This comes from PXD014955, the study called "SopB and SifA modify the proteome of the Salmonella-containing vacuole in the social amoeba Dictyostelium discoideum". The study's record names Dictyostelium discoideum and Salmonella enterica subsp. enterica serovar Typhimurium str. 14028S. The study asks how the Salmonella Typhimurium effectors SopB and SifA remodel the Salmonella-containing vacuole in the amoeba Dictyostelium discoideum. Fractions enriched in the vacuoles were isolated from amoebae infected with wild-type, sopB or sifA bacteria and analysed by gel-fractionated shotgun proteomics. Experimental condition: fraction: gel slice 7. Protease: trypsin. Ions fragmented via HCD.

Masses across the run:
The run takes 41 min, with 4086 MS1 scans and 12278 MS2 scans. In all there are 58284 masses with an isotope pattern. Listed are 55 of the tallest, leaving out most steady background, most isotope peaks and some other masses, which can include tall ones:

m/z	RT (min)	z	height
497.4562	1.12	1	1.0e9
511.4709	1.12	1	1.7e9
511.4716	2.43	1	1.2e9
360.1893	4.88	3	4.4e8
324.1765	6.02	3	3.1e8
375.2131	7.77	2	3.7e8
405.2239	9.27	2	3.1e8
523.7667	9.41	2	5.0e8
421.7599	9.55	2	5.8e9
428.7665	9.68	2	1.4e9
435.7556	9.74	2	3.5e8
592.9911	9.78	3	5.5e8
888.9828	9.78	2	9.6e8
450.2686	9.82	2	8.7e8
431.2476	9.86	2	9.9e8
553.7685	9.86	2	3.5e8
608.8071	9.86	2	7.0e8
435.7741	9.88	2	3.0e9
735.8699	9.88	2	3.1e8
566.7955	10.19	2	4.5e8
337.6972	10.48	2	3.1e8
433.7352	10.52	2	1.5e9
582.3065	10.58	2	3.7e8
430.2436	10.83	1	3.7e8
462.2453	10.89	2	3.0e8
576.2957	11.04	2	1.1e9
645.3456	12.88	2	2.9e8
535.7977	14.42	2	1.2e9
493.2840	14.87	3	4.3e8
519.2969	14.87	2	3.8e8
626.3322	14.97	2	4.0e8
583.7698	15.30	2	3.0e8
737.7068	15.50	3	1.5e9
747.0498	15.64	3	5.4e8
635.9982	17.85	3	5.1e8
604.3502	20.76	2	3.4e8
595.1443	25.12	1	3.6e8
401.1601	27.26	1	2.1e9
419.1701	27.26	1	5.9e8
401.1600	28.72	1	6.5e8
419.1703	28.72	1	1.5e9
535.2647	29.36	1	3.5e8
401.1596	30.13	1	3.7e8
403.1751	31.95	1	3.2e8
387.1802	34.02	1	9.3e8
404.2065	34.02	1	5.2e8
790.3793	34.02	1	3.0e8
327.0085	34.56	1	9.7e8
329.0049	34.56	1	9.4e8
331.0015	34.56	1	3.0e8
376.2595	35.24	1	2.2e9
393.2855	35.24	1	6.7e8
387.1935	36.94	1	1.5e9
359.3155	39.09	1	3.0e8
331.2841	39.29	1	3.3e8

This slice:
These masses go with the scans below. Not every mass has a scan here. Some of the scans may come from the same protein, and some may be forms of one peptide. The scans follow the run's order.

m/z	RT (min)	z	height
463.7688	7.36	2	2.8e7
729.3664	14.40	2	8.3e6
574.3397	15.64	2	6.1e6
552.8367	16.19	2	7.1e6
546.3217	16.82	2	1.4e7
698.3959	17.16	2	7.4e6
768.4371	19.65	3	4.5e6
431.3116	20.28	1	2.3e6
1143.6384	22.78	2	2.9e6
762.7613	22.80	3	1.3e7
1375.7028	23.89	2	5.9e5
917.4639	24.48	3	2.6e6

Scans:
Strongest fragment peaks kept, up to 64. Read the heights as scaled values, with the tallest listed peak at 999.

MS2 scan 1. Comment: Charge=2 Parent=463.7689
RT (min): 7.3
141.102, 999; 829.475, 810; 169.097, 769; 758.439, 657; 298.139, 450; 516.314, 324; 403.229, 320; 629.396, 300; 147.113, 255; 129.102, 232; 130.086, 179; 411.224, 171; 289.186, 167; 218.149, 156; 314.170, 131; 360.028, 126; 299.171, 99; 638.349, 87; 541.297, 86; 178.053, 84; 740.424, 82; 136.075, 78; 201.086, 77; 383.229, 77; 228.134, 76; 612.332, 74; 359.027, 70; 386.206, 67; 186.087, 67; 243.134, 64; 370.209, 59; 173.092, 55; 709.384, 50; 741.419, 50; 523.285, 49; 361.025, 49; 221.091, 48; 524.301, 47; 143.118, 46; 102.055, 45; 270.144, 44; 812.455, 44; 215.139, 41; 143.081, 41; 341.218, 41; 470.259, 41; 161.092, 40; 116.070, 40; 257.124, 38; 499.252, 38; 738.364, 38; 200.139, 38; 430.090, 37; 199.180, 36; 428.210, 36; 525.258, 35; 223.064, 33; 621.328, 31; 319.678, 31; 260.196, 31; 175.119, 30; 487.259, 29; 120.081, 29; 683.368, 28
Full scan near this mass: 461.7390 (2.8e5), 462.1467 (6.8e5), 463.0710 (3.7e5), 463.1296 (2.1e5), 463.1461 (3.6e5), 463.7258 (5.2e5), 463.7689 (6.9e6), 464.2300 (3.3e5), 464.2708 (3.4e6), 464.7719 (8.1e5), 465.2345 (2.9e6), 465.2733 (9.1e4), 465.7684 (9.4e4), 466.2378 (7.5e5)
Peptide matches:
1) PAEIINAAK (confidence 99%)
Peak labels:
m/z 102.06: E immonium
m/z 129.10: y1-H2O
m/z 130.09: y1-NH3
m/z 141.10: a2
m/z 143.08: int. AA
m/z 147.11: y1
m/z 169.10: b2
m/z 173.09: int. AE-CO
m/z 186.09: int. NA
m/z 200.14: y2-H2O
m/z 201.09: int. AE
m/z 215.14: int. EI-CO
m/z 218.15: y2
m/z 228.13: int. IN
m/z 243.13: int. EI
m/z 257.12: int. NAA
m/z 270.14: a3
m/z 289.19: y3
m/z 298.14: b3
m/z 299.17: int. INA
m/z 314.17: int. AEI
m/z 341.22: int. IIN
m/z 370.21: int. INAA
m/z 383.23: a4
m/z 386.21: y4-NH3
m/z 403.23: y4
m/z 411.22: b4
m/z 470.26: int. EIIN
m/z 516.31: y5
m/z 524.30: b5
m/z 621.33: b6-NH3
m/z 629.40: y6
m/z 638.35: b6
m/z 709.38: b7
m/z 740.42: y7-H2O
m/z 741.42: y7-NH3
m/z 758.44: y7
m/z 812.46: y8-NH3
m/z 829.48: y8

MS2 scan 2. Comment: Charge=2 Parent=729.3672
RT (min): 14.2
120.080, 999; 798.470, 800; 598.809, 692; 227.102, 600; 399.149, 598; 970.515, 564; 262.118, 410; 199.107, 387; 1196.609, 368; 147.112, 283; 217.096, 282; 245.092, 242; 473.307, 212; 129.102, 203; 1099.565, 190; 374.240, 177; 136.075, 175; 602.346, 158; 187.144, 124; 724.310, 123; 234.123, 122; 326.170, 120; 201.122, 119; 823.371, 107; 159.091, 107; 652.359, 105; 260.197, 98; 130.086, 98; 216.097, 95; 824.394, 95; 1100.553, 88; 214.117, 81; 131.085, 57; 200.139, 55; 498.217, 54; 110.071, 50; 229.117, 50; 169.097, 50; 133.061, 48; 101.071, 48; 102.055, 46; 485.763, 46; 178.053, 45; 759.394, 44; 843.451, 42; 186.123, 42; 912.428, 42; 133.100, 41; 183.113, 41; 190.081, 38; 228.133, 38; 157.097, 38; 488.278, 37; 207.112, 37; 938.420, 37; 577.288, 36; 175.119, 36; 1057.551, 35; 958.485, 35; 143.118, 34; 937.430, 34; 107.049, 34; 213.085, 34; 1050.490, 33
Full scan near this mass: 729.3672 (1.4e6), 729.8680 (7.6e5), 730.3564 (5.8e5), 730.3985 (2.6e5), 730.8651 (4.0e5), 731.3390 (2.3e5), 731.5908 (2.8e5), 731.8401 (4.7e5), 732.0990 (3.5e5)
Peptide matches:
1) FNPED[Carbamidomethyl]PVEVNIK (confidence 75%)
Peak labels:
m/z 102.06: E immonium
m/z 120.08: F immonium
m/z 129.10: y1-H2O
m/z 130.09: y1-NH3
m/z 147.11: y1
m/z 186.12: int. VN-CO
m/z 199.11: int. PE-CO
m/z 200.14: int. NI-CO
m/z 201.12: int. VE-CO
m/z 214.12: int. VN
m/z 227.10: int. PE
m/z 228.13: int. NI
m/z 229.12: int. VE
m/z 234.12: a2
m/z 245.09: b2-NH3
m/z 260.20: y2
m/z 262.12: b2
m/z 326.17: int. PVE
m/z 374.24: y3
m/z 399.15: int. PED[Carbamidomethyl]
m/z 473.31: y4
m/z 485.76: y8(2+)
m/z 498.22: int. ED[Carbamidomethyl]PV
m/z 598.81: y10(2+)
m/z 602.35: y5
m/z 724.31: int. PED[Carbamidomethyl]PVE
m/z 798.47: y7
m/z 970.52: y8
m/z 1099.57: y9
m/z 1196.61: y10

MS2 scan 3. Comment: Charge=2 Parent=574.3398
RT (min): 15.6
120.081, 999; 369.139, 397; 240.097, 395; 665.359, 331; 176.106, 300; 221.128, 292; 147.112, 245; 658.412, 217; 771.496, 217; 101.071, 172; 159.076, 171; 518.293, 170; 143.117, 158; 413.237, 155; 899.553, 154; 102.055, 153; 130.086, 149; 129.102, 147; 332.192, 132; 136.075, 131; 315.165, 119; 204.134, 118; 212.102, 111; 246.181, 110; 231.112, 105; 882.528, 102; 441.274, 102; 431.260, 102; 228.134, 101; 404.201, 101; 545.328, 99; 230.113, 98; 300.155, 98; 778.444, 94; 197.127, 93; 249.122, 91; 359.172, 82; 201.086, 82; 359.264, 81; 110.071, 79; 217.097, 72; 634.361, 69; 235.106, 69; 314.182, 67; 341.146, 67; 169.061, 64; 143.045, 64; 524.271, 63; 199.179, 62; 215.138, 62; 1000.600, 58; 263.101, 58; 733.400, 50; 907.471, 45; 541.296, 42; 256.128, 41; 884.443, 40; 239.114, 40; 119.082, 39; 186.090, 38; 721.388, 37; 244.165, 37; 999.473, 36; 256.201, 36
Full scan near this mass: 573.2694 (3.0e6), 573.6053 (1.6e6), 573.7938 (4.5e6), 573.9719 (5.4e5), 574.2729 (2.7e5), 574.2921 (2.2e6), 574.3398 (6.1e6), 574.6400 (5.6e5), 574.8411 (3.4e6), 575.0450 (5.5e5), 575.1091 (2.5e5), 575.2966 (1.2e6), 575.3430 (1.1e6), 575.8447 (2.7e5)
Peptide matches:
1) FTQLLE[Carbamidomethyl]IVK (confidence 90%)
Peak labels:
m/z 101.07: Q immonium
m/z 120.08: F immonium
m/z 129.10: y1-H2O
m/z 130.09: y1-NH3
m/z 147.11: y1
m/z 221.13: a2
m/z 231.11: b2-H2O
m/z 246.18: y2
m/z 249.12: b2
m/z 359.17: b3-H2O
m/z 359.26: y3
m/z 413.24: int. LLE[Carbamidomethyl]
m/z 441.27: y7-H2O(2+)
m/z 541.30: int. QLLE[Carbamidomethyl]
m/z 545.33: y4
m/z 658.41: y5
m/z 771.50: y6
m/z 882.53: y7-NH3
m/z 899.55: y7
m/z 1000.60: y8

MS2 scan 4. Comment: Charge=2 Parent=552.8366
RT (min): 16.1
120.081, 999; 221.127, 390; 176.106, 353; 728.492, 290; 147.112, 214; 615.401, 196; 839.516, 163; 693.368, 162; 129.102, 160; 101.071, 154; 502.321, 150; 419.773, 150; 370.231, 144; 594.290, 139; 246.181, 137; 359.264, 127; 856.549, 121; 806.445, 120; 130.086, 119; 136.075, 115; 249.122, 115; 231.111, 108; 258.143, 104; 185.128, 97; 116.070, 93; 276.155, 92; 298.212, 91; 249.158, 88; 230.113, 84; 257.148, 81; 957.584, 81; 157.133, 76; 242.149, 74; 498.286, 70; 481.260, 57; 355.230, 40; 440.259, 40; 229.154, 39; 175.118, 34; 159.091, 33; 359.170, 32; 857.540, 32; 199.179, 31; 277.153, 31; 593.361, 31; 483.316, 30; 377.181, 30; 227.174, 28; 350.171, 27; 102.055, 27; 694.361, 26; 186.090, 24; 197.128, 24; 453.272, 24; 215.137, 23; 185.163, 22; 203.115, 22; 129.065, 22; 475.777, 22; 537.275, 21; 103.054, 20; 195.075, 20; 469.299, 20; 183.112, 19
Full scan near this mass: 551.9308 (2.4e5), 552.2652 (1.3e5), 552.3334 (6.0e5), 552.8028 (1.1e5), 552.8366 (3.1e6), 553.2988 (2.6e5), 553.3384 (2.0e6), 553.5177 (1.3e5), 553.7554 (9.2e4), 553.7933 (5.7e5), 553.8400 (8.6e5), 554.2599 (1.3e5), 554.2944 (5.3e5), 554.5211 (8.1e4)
Compared with scan 3, this peptide measures about 43.01 Da lighter. Recurring here: scan 3's b2, y1, y2 and y3. Shifted by that mass: scan 3's y4 to 502.32, y5 to 615.40, y6 to 728.49, y7 to 856.55, y8 to 957.58.
Peptide matches:
1) FTQLLE[Methyl]IVK (confidence 90%)
Peak labels:
m/z 101.07: Q immonium
m/z 120.08: F immonium
m/z 129.10: y1-H2O
m/z 130.09: y1-NH3
m/z 147.11: y1
m/z 199.18: int. LL-CO
m/z 221.13: a2
m/z 227.17: int. LL
m/z 229.15: y2-NH3
m/z 230.11: int. TQ
m/z 231.11: b2-H2O
m/z 242.15: int. QL
m/z 246.18: y2
m/z 249.12: b2
m/z 257.15: int. LE[Methyl]
m/z 355.23: int. QLL
m/z 359.17: b3-H2O
m/z 359.26: y3
m/z 370.23: int. LLE[Methyl]
m/z 377.18: b3
m/z 419.77: y7-H2O(2+)
m/z 469.30: int. LE[Methyl]IV
m/z 483.32: int. LLE[Methyl]I
m/z 498.29: int. QLLE[Methyl]
m/z 502.32: y4
m/z 615.40: y5
m/z 728.49: y6
m/z 839.52: y7-NH3
m/z 856.55: y7
m/z 957.58: y8

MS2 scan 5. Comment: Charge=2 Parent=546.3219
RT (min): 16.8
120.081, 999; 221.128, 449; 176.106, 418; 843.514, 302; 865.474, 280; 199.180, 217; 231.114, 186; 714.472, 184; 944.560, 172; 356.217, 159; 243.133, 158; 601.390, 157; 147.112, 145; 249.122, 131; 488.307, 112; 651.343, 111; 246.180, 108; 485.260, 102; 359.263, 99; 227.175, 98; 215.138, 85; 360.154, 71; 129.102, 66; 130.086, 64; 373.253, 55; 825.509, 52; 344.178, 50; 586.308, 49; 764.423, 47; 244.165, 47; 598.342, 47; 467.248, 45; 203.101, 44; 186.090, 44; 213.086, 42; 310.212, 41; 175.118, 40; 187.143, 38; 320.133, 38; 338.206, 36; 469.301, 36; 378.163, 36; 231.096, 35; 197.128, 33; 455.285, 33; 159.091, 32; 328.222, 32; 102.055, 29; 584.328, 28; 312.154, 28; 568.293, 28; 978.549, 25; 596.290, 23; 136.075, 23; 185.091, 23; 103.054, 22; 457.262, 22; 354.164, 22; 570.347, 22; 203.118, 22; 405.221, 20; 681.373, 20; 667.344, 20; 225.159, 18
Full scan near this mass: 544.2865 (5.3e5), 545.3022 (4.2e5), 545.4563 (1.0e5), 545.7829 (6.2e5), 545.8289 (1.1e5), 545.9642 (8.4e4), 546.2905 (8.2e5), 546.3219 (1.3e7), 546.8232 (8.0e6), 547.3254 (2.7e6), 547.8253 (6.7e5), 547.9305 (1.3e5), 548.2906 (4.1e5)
Compared with scan 3, this peptide measures about 56.04 Da lighter. Shared peaks include that scan's b2, y1, y2 and y3. Moved by the same mass: that scan's y7 to 843.51, y8 to 944.56.
Peptide matches:
1) FTQ[Deamidated]LLEIVK (confidence 99%)
Peak labels:
m/z 102.06: E immonium
m/z 120.08: F immonium
m/z 129.10: y1-H2O
m/z 130.09: y1-NH3
m/z 147.11: y1
m/z 199.18: int. LL-CO
m/z 203.10: int. TQ[Deamidated]-CO
m/z 213.09: int. TQ[Deamidated]-H2O
m/z 215.14: int. Q[Deamidated]L-CO
m/z 221.13: a2
m/z 227.18: int. LL
m/z 231.10: int. TQ[Deamidated]
m/z 231.11: b2-H2O
m/z 243.13: int. Q[Deamidated]L
m/z 246.18: y2
m/z 249.12: b2
m/z 344.18: int. TQ[Deamidated]L
m/z 356.22: int. Q[Deamidated]LL
m/z 359.26: y3
m/z 360.15: b3-H2O
m/z 378.16: b3
m/z 455.29: int. LEIV
m/z 457.26: int. TQ[Deamidated]LL
m/z 469.30: int. LLEI
m/z 485.26: int. Q[Deamidated]LLE
m/z 488.31: y4
m/z 601.39: y5
m/z 714.47: y6
m/z 825.51: y7-H2O
m/z 843.51: y7
m/z 944.56: y8

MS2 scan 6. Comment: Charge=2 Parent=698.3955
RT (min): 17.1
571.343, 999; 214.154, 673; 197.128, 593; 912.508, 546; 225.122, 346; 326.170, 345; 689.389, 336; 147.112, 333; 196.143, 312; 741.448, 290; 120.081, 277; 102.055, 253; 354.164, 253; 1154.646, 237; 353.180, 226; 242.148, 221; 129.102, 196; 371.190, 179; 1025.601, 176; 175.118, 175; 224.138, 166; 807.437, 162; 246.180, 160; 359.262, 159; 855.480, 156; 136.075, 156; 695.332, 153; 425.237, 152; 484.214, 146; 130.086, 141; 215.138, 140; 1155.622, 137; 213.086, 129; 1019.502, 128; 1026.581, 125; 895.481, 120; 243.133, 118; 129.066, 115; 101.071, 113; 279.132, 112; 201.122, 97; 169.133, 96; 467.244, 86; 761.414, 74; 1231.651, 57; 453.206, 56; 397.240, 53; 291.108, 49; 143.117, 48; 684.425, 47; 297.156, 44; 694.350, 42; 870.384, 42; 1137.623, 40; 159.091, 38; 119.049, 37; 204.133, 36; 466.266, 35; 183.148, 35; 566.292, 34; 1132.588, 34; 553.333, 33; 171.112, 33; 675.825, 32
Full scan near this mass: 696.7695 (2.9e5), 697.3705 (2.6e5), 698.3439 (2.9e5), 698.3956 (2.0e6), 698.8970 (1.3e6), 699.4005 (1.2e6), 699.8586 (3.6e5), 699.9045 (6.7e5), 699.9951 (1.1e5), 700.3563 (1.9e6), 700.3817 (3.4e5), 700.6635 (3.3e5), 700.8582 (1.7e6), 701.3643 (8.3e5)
Peptide matches:
1) QIELGNGLPDLVK (confidence 99%)
Peak labels:
m/z 101.07: a1
m/z 102.06: E immonium
m/z 129.10: y1-H2O
m/z 130.09: y1-NH3
m/z 143.12: int. LG-CO
m/z 147.11: y1
m/z 171.11: int. LG
m/z 213.09: int. PD
m/z 214.15: a2
m/z 215.14: int. IE-CO
m/z 224.14: b2-H2O
m/z 225.12: b2-NH3
m/z 242.15: b2
m/z 243.13: int. IE
m/z 246.18: y2
m/z 326.17: int. LPD
m/z 353.18: b3-H2O
m/z 354.16: b3-NH3
m/z 359.26: y3
m/z 371.19: b3
m/z 425.24: int. PDLV
m/z 466.27: b4-H2O
m/z 467.24: b4-NH3
m/z 553.33: y5-H2O
m/z 571.34: y5
m/z 684.43: y6
m/z 689.39: precursor-H2O(2+)
m/z 694.35: b7-H2O
m/z 695.33: b7-NH3
m/z 741.45: y7
m/z 807.44: b8-H2O
m/z 855.48: y8
m/z 895.48: y9-NH3
m/z 912.51: y9
m/z 1019.50: b10-H2O
m/z 1025.60: y10
m/z 1132.59: b11-H2O
m/z 1137.62: y11-NH3
m/z 1154.65: y11
m/z 1231.65: b12-H2O

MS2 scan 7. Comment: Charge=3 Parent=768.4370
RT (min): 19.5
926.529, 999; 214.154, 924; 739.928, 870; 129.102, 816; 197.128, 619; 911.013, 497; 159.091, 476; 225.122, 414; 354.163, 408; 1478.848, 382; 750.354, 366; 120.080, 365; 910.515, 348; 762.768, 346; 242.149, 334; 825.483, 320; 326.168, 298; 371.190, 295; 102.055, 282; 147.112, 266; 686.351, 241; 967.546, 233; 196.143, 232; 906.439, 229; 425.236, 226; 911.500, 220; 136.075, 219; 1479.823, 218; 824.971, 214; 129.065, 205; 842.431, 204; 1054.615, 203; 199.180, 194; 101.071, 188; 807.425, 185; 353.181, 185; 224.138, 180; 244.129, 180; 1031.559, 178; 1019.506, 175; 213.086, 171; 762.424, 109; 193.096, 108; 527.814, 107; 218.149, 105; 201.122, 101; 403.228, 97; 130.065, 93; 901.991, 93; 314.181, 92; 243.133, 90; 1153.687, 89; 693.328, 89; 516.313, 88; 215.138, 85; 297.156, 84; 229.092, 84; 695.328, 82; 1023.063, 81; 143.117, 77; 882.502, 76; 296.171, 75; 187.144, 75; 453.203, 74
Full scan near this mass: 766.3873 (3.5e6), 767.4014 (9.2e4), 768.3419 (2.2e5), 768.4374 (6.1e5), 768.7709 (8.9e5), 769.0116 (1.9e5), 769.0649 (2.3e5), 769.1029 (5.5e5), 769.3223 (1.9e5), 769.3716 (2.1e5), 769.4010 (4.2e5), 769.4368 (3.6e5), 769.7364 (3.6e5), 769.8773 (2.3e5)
Compared with scan 6, the neutral mass is about 907.51 Da heavier. Recurring here: scan 6's b2, b3 and y1. Shifted by that mass: that scan's y2 to 1153.69 (y11 here), y5 to 1478.85 (y14 here).
Peptide matches:
1) QIELGNGLPDLVKPAEIINAAK (confidence 99%)
Peak labels:
m/z 101.07: a1
m/z 102.06: E immonium
m/z 129.10: y1-H2O
m/z 147.11: y1
m/z 201.12: y2-NH3
m/z 213.09: int. PD
m/z 214.15: a2
m/z 215.14: int. IE-CO
m/z 218.15: y2
m/z 224.14: b2-H2O
m/z 225.12: b2-NH3
m/z 229.09: int. GNG
m/z 242.15: b2
m/z 243.13: int. IE
m/z 326.17: int. LPD
m/z 353.18: b3-H2O
m/z 354.16: b3-NH3
m/z 371.19: b3
m/z 403.23: y4
m/z 425.24: int. PDLV
m/z 516.31: y5
m/z 527.81: y10(2+)
m/z 695.33: b7-NH3
m/z 739.93: y14(2+)
m/z 762.42: precursor-H2O(3+)
m/z 762.77: precursor-NH3(3+)
m/z 807.43: b8-H2O
m/z 824.97: y16(2+)
m/z 901.99: y18-NH3(2+)
m/z 910.52: y18(2+)
m/z 911.01: y18(2+) isotope
m/z 926.53: y9
m/z 1019.51: b10-H2O
m/z 1023.06: y20-NH3(2+)
m/z 1054.62: y10
m/z 1153.69: y11
m/z 1478.85: y14

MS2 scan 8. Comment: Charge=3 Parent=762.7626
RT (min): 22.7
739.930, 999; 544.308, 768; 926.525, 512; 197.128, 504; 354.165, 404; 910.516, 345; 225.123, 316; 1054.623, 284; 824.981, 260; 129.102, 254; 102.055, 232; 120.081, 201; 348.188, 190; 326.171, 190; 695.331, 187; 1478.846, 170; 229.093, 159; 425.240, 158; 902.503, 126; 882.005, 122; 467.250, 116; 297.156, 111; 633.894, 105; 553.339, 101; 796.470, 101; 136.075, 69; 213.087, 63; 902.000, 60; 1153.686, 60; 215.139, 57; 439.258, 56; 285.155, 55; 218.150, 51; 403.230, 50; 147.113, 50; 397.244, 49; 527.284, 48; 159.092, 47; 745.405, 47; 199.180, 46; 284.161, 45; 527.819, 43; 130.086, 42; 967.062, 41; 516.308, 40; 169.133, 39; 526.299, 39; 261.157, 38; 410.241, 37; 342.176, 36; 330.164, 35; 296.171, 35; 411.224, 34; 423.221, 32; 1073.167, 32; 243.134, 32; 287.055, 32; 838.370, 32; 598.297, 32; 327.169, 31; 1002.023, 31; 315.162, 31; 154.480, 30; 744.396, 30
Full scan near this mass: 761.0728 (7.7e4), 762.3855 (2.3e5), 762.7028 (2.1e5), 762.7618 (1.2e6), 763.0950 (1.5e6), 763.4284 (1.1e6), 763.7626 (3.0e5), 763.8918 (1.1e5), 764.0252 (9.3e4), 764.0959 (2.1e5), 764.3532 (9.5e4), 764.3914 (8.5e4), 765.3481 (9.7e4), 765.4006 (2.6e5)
Relative to scan 7, the neutral mass is about 17.02 Da lighter. The peaks in common include that scan's y9, y10, y10(2+), y11, y14, y14(2+), y16(2+) and y18(2+). Moved by the same mass: scan 7's b2 to 225.12, b3 to 354.17.
Peptide matches:
1) [Gln->pyro-Glu]-QIELGNGLPDLVKPAEIINAAK (confidence 99%)
Peak labels:
m/z 102.06: E immonium
m/z 129.10: y1-H2O
m/z 130.09: y1-NH3
m/z 147.11: y1
m/z 197.13: a2
m/z 213.09: int. PD
m/z 215.14: int. IE-CO
m/z 218.15: y2
m/z 225.12: b2
m/z 229.09: int. GNG
m/z 243.13: int. IE
m/z 285.16: int. LGN
m/z 326.17: a3
m/z 342.18: int. LGNG
m/z 354.17: b3
m/z 403.23: y4
m/z 411.22: int. PAEI
m/z 425.24: int. PDLV
m/z 467.25: b4
m/z 516.31: y5
m/z 527.82: y10(2+)
m/z 633.89: y12(2+)
m/z 695.33: b7
m/z 739.93: y14(2+)
m/z 796.47: y15(2+)
m/z 824.98: y16(2+)
m/z 882.01: y17(2+)
m/z 902.00: y18-NH3(2+)
m/z 902.50: y18-NH3(2+) isotope
m/z 910.52: y18(2+)
m/z 926.53: y9
m/z 967.06: y19(2+)
m/z 1054.62: y10
m/z 1153.69: y11
m/z 1478.85: y14

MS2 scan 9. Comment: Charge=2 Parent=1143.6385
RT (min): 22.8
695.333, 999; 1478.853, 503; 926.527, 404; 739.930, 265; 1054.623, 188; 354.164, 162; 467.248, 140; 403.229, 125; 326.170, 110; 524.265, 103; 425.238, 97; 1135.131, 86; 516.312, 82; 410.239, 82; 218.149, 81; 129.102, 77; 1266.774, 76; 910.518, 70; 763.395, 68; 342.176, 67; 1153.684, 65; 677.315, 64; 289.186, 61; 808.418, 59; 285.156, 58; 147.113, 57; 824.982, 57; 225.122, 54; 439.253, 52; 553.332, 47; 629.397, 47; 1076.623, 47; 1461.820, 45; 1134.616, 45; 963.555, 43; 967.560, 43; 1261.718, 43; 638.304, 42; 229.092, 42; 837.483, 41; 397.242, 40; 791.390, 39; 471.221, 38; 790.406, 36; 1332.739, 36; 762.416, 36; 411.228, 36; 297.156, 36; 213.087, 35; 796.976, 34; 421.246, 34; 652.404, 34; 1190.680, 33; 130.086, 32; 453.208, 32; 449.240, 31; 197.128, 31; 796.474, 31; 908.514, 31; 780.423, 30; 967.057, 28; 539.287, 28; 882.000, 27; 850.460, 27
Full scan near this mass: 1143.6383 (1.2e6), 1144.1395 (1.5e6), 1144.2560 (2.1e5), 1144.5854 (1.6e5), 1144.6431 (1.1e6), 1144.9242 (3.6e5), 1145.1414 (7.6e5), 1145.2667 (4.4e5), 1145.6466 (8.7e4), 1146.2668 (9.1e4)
The same neutral mass as scan 8, in a different charge state and at about the same time. Shared peaks include that scan's y11, y14, y14(2+), y15(2+), y16(2+), y17(2+), y18(2+) and y19(2+).
Peptide matches:
1) [Gln->pyro-Glu]-QIELGNGLPDLVKPAEIINAAK (confidence 99%)
Peak labels:
m/z 129.10: y1-H2O
m/z 130.09: y1-NH3
m/z 147.11: y1
m/z 197.13: a2
m/z 213.09: int. PD
m/z 218.15: y2
m/z 225.12: b2
m/z 229.09: int. GNG
m/z 285.16: int. LGN
m/z 289.19: y3
m/z 326.17: a3
m/z 342.18: int. LGNG
m/z 354.16: b3
m/z 403.23: y4
m/z 425.24: int. PDLV
m/z 439.25: a4
m/z 449.24: b4-H2O
m/z 467.25: b4
m/z 516.31: y5
m/z 524.27: b5
m/z 553.33: int. PDLVK
m/z 629.40: y6
m/z 695.33: b7
m/z 739.93: y14(2+)
m/z 780.42: a8
m/z 790.41: b8-H2O
m/z 791.39: b8-NH3
m/z 796.47: y15(2+)
m/z 796.98: y15(2+) isotope
m/z 808.42: b8
m/z 824.98: y16(2+)
m/z 882.00: y17(2+)
m/z 908.51: y9-H2O
m/z 910.52: y18(2+)
m/z 926.53: y9
m/z 967.06: y19(2+)
m/z 967.56: y19(2+) isotope
m/z 1054.62: y10
m/z 1135.13: precursor-NH3(2+)
m/z 1153.68: y11
m/z 1266.77: y12
m/z 1461.82: y14-NH3
m/z 1478.85: y14

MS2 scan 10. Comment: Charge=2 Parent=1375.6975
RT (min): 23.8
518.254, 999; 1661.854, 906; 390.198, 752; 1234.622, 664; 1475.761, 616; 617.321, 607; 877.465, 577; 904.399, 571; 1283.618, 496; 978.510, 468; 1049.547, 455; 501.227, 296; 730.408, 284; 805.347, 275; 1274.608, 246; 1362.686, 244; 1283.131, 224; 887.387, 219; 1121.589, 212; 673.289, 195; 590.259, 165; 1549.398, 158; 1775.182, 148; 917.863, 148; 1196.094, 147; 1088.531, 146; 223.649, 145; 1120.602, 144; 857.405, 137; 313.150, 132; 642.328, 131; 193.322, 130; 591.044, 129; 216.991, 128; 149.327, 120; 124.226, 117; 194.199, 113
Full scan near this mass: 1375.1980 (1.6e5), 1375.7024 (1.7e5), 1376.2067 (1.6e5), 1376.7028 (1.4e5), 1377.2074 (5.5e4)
Peptide matches:
1) LAPAGSYNTNVWLQNAATFLVQGGEK via the M+1 peak (confidence 99%)
Peak labels:
m/z 313.15: int. PAGS
m/z 390.20: y4
m/z 501.23: y5-NH3
m/z 518.25: y5
m/z 617.32: y6
m/z 642.33: b7-H2O
m/z 730.41: y7
m/z 857.41: b9-H2O
m/z 877.47: y8
m/z 978.51: y9
m/z 1049.55: y10
m/z 1088.53: b11
m/z 1120.60: y11
m/z 1234.62: y12
m/z 1274.61: b12
m/z 1283.13: y24(2+)
m/z 1362.69: y13
m/z 1475.76: y14
m/z 1661.85: y15

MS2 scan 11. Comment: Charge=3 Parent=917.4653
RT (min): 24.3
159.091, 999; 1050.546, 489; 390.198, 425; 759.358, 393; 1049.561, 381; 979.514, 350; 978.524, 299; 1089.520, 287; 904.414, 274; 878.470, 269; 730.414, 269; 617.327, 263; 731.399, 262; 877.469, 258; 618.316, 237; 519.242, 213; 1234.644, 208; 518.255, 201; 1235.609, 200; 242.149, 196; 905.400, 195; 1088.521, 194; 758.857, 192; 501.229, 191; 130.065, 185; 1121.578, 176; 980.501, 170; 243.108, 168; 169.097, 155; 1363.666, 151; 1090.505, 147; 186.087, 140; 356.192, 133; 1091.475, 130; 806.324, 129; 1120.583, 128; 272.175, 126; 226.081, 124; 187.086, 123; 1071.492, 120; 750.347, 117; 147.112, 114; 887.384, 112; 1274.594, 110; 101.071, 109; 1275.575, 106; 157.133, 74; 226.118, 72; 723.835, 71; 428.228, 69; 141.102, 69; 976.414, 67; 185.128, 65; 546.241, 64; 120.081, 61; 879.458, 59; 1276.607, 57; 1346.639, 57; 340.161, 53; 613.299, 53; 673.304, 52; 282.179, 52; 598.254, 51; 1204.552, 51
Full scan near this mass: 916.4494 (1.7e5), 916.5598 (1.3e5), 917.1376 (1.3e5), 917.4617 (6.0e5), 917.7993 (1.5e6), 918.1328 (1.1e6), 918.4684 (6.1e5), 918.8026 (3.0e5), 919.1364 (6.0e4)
Peptide matches:
1) LAPAGSYNTNVWLQ[Deamidated]NAATFLVQGGEK (confidence 45%)
2) LAPAGSYNTNVWLQN[Deamidated]AATFLVQGGEK (confidence 20%)
3) LAPAGSYNTNVWLQNAATFLVQ[Deamidated]GGEK (confidence 15%)
The doubt is over which residue is modified.
Peak labels (top candidate):
m/z 101.07: Q immonium
m/z 120.08: F immonium
m/z 141.10: int. AP-CO
m/z 147.11: y1
m/z 157.13: a2
m/z 159.09: W immonium
m/z 169.10: int. AP
m/z 185.13: b2
m/z 186.09: int. NA
m/z 187.09: y4-NH3(2+)
m/z 226.12: int. PAG
m/z 243.11: int. QGG
m/z 282.18: b3
m/z 390.20: y4
m/z 501.23: y5-NH3
m/z 518.26: y5
m/z 617.33: y6
m/z 730.41: y7
m/z 877.47: y8
m/z 878.47: y8 isotope
m/z 978.52: y9
m/z 980.50: y18-NH3(2+)
m/z 1049.56: y10
m/z 1071.49: b11-NH3
m/z 1088.52: b11
m/z 1120.58: y11
m/z 1121.58: y11 isotope
m/z 1234.64: y12
m/z 1274.59: b12
m/z 1346.64: y13-NH3
m/z 1363.67: y13

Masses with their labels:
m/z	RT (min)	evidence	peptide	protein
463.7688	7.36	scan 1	PAEIINAAK	smt1
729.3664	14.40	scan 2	FNPED[Carbamidomethyl]PVEVNIK (uncertain)	smt1, if the peptide is right
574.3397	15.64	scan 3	FTQLLE[Carbamidomethyl]IVK	smt1
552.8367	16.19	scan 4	FTQLLE[Methyl]IVK	smt1
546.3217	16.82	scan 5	FTQ[Deamidated]LLEIVK	smt1
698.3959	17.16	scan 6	QIELGNGLPDLVK	smt1
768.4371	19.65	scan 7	QIELGNGLPDLVKPAEIINAAK	smt1
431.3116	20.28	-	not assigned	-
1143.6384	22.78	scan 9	[Gln->pyro-Glu]-QIELGNGLPDLVKPAEIINAAK	smt1
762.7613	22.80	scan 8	[Gln->pyro-Glu]-QIELGNGLPDLVKPAEIINAAK	smt1
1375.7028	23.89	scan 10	LAPAGSYNTNVWLQNAATFLVQGGEK via the M+1 peak	smt1
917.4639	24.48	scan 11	LAPAGSYNTNVWLQ[Deamidated]NAATFLVQGGEK (site uncertain)	smt1

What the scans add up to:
- Scans 1, 3, 4, 5, 6, 7, 8, 9, 10 and 11: 5 peptides of Probable cycloartenol-C-24-methyltransferase 1 (smt1, Q54I98). These scans cover residues 236-257 and 303-337 of its 354 residues. Scan 2 may belong here too.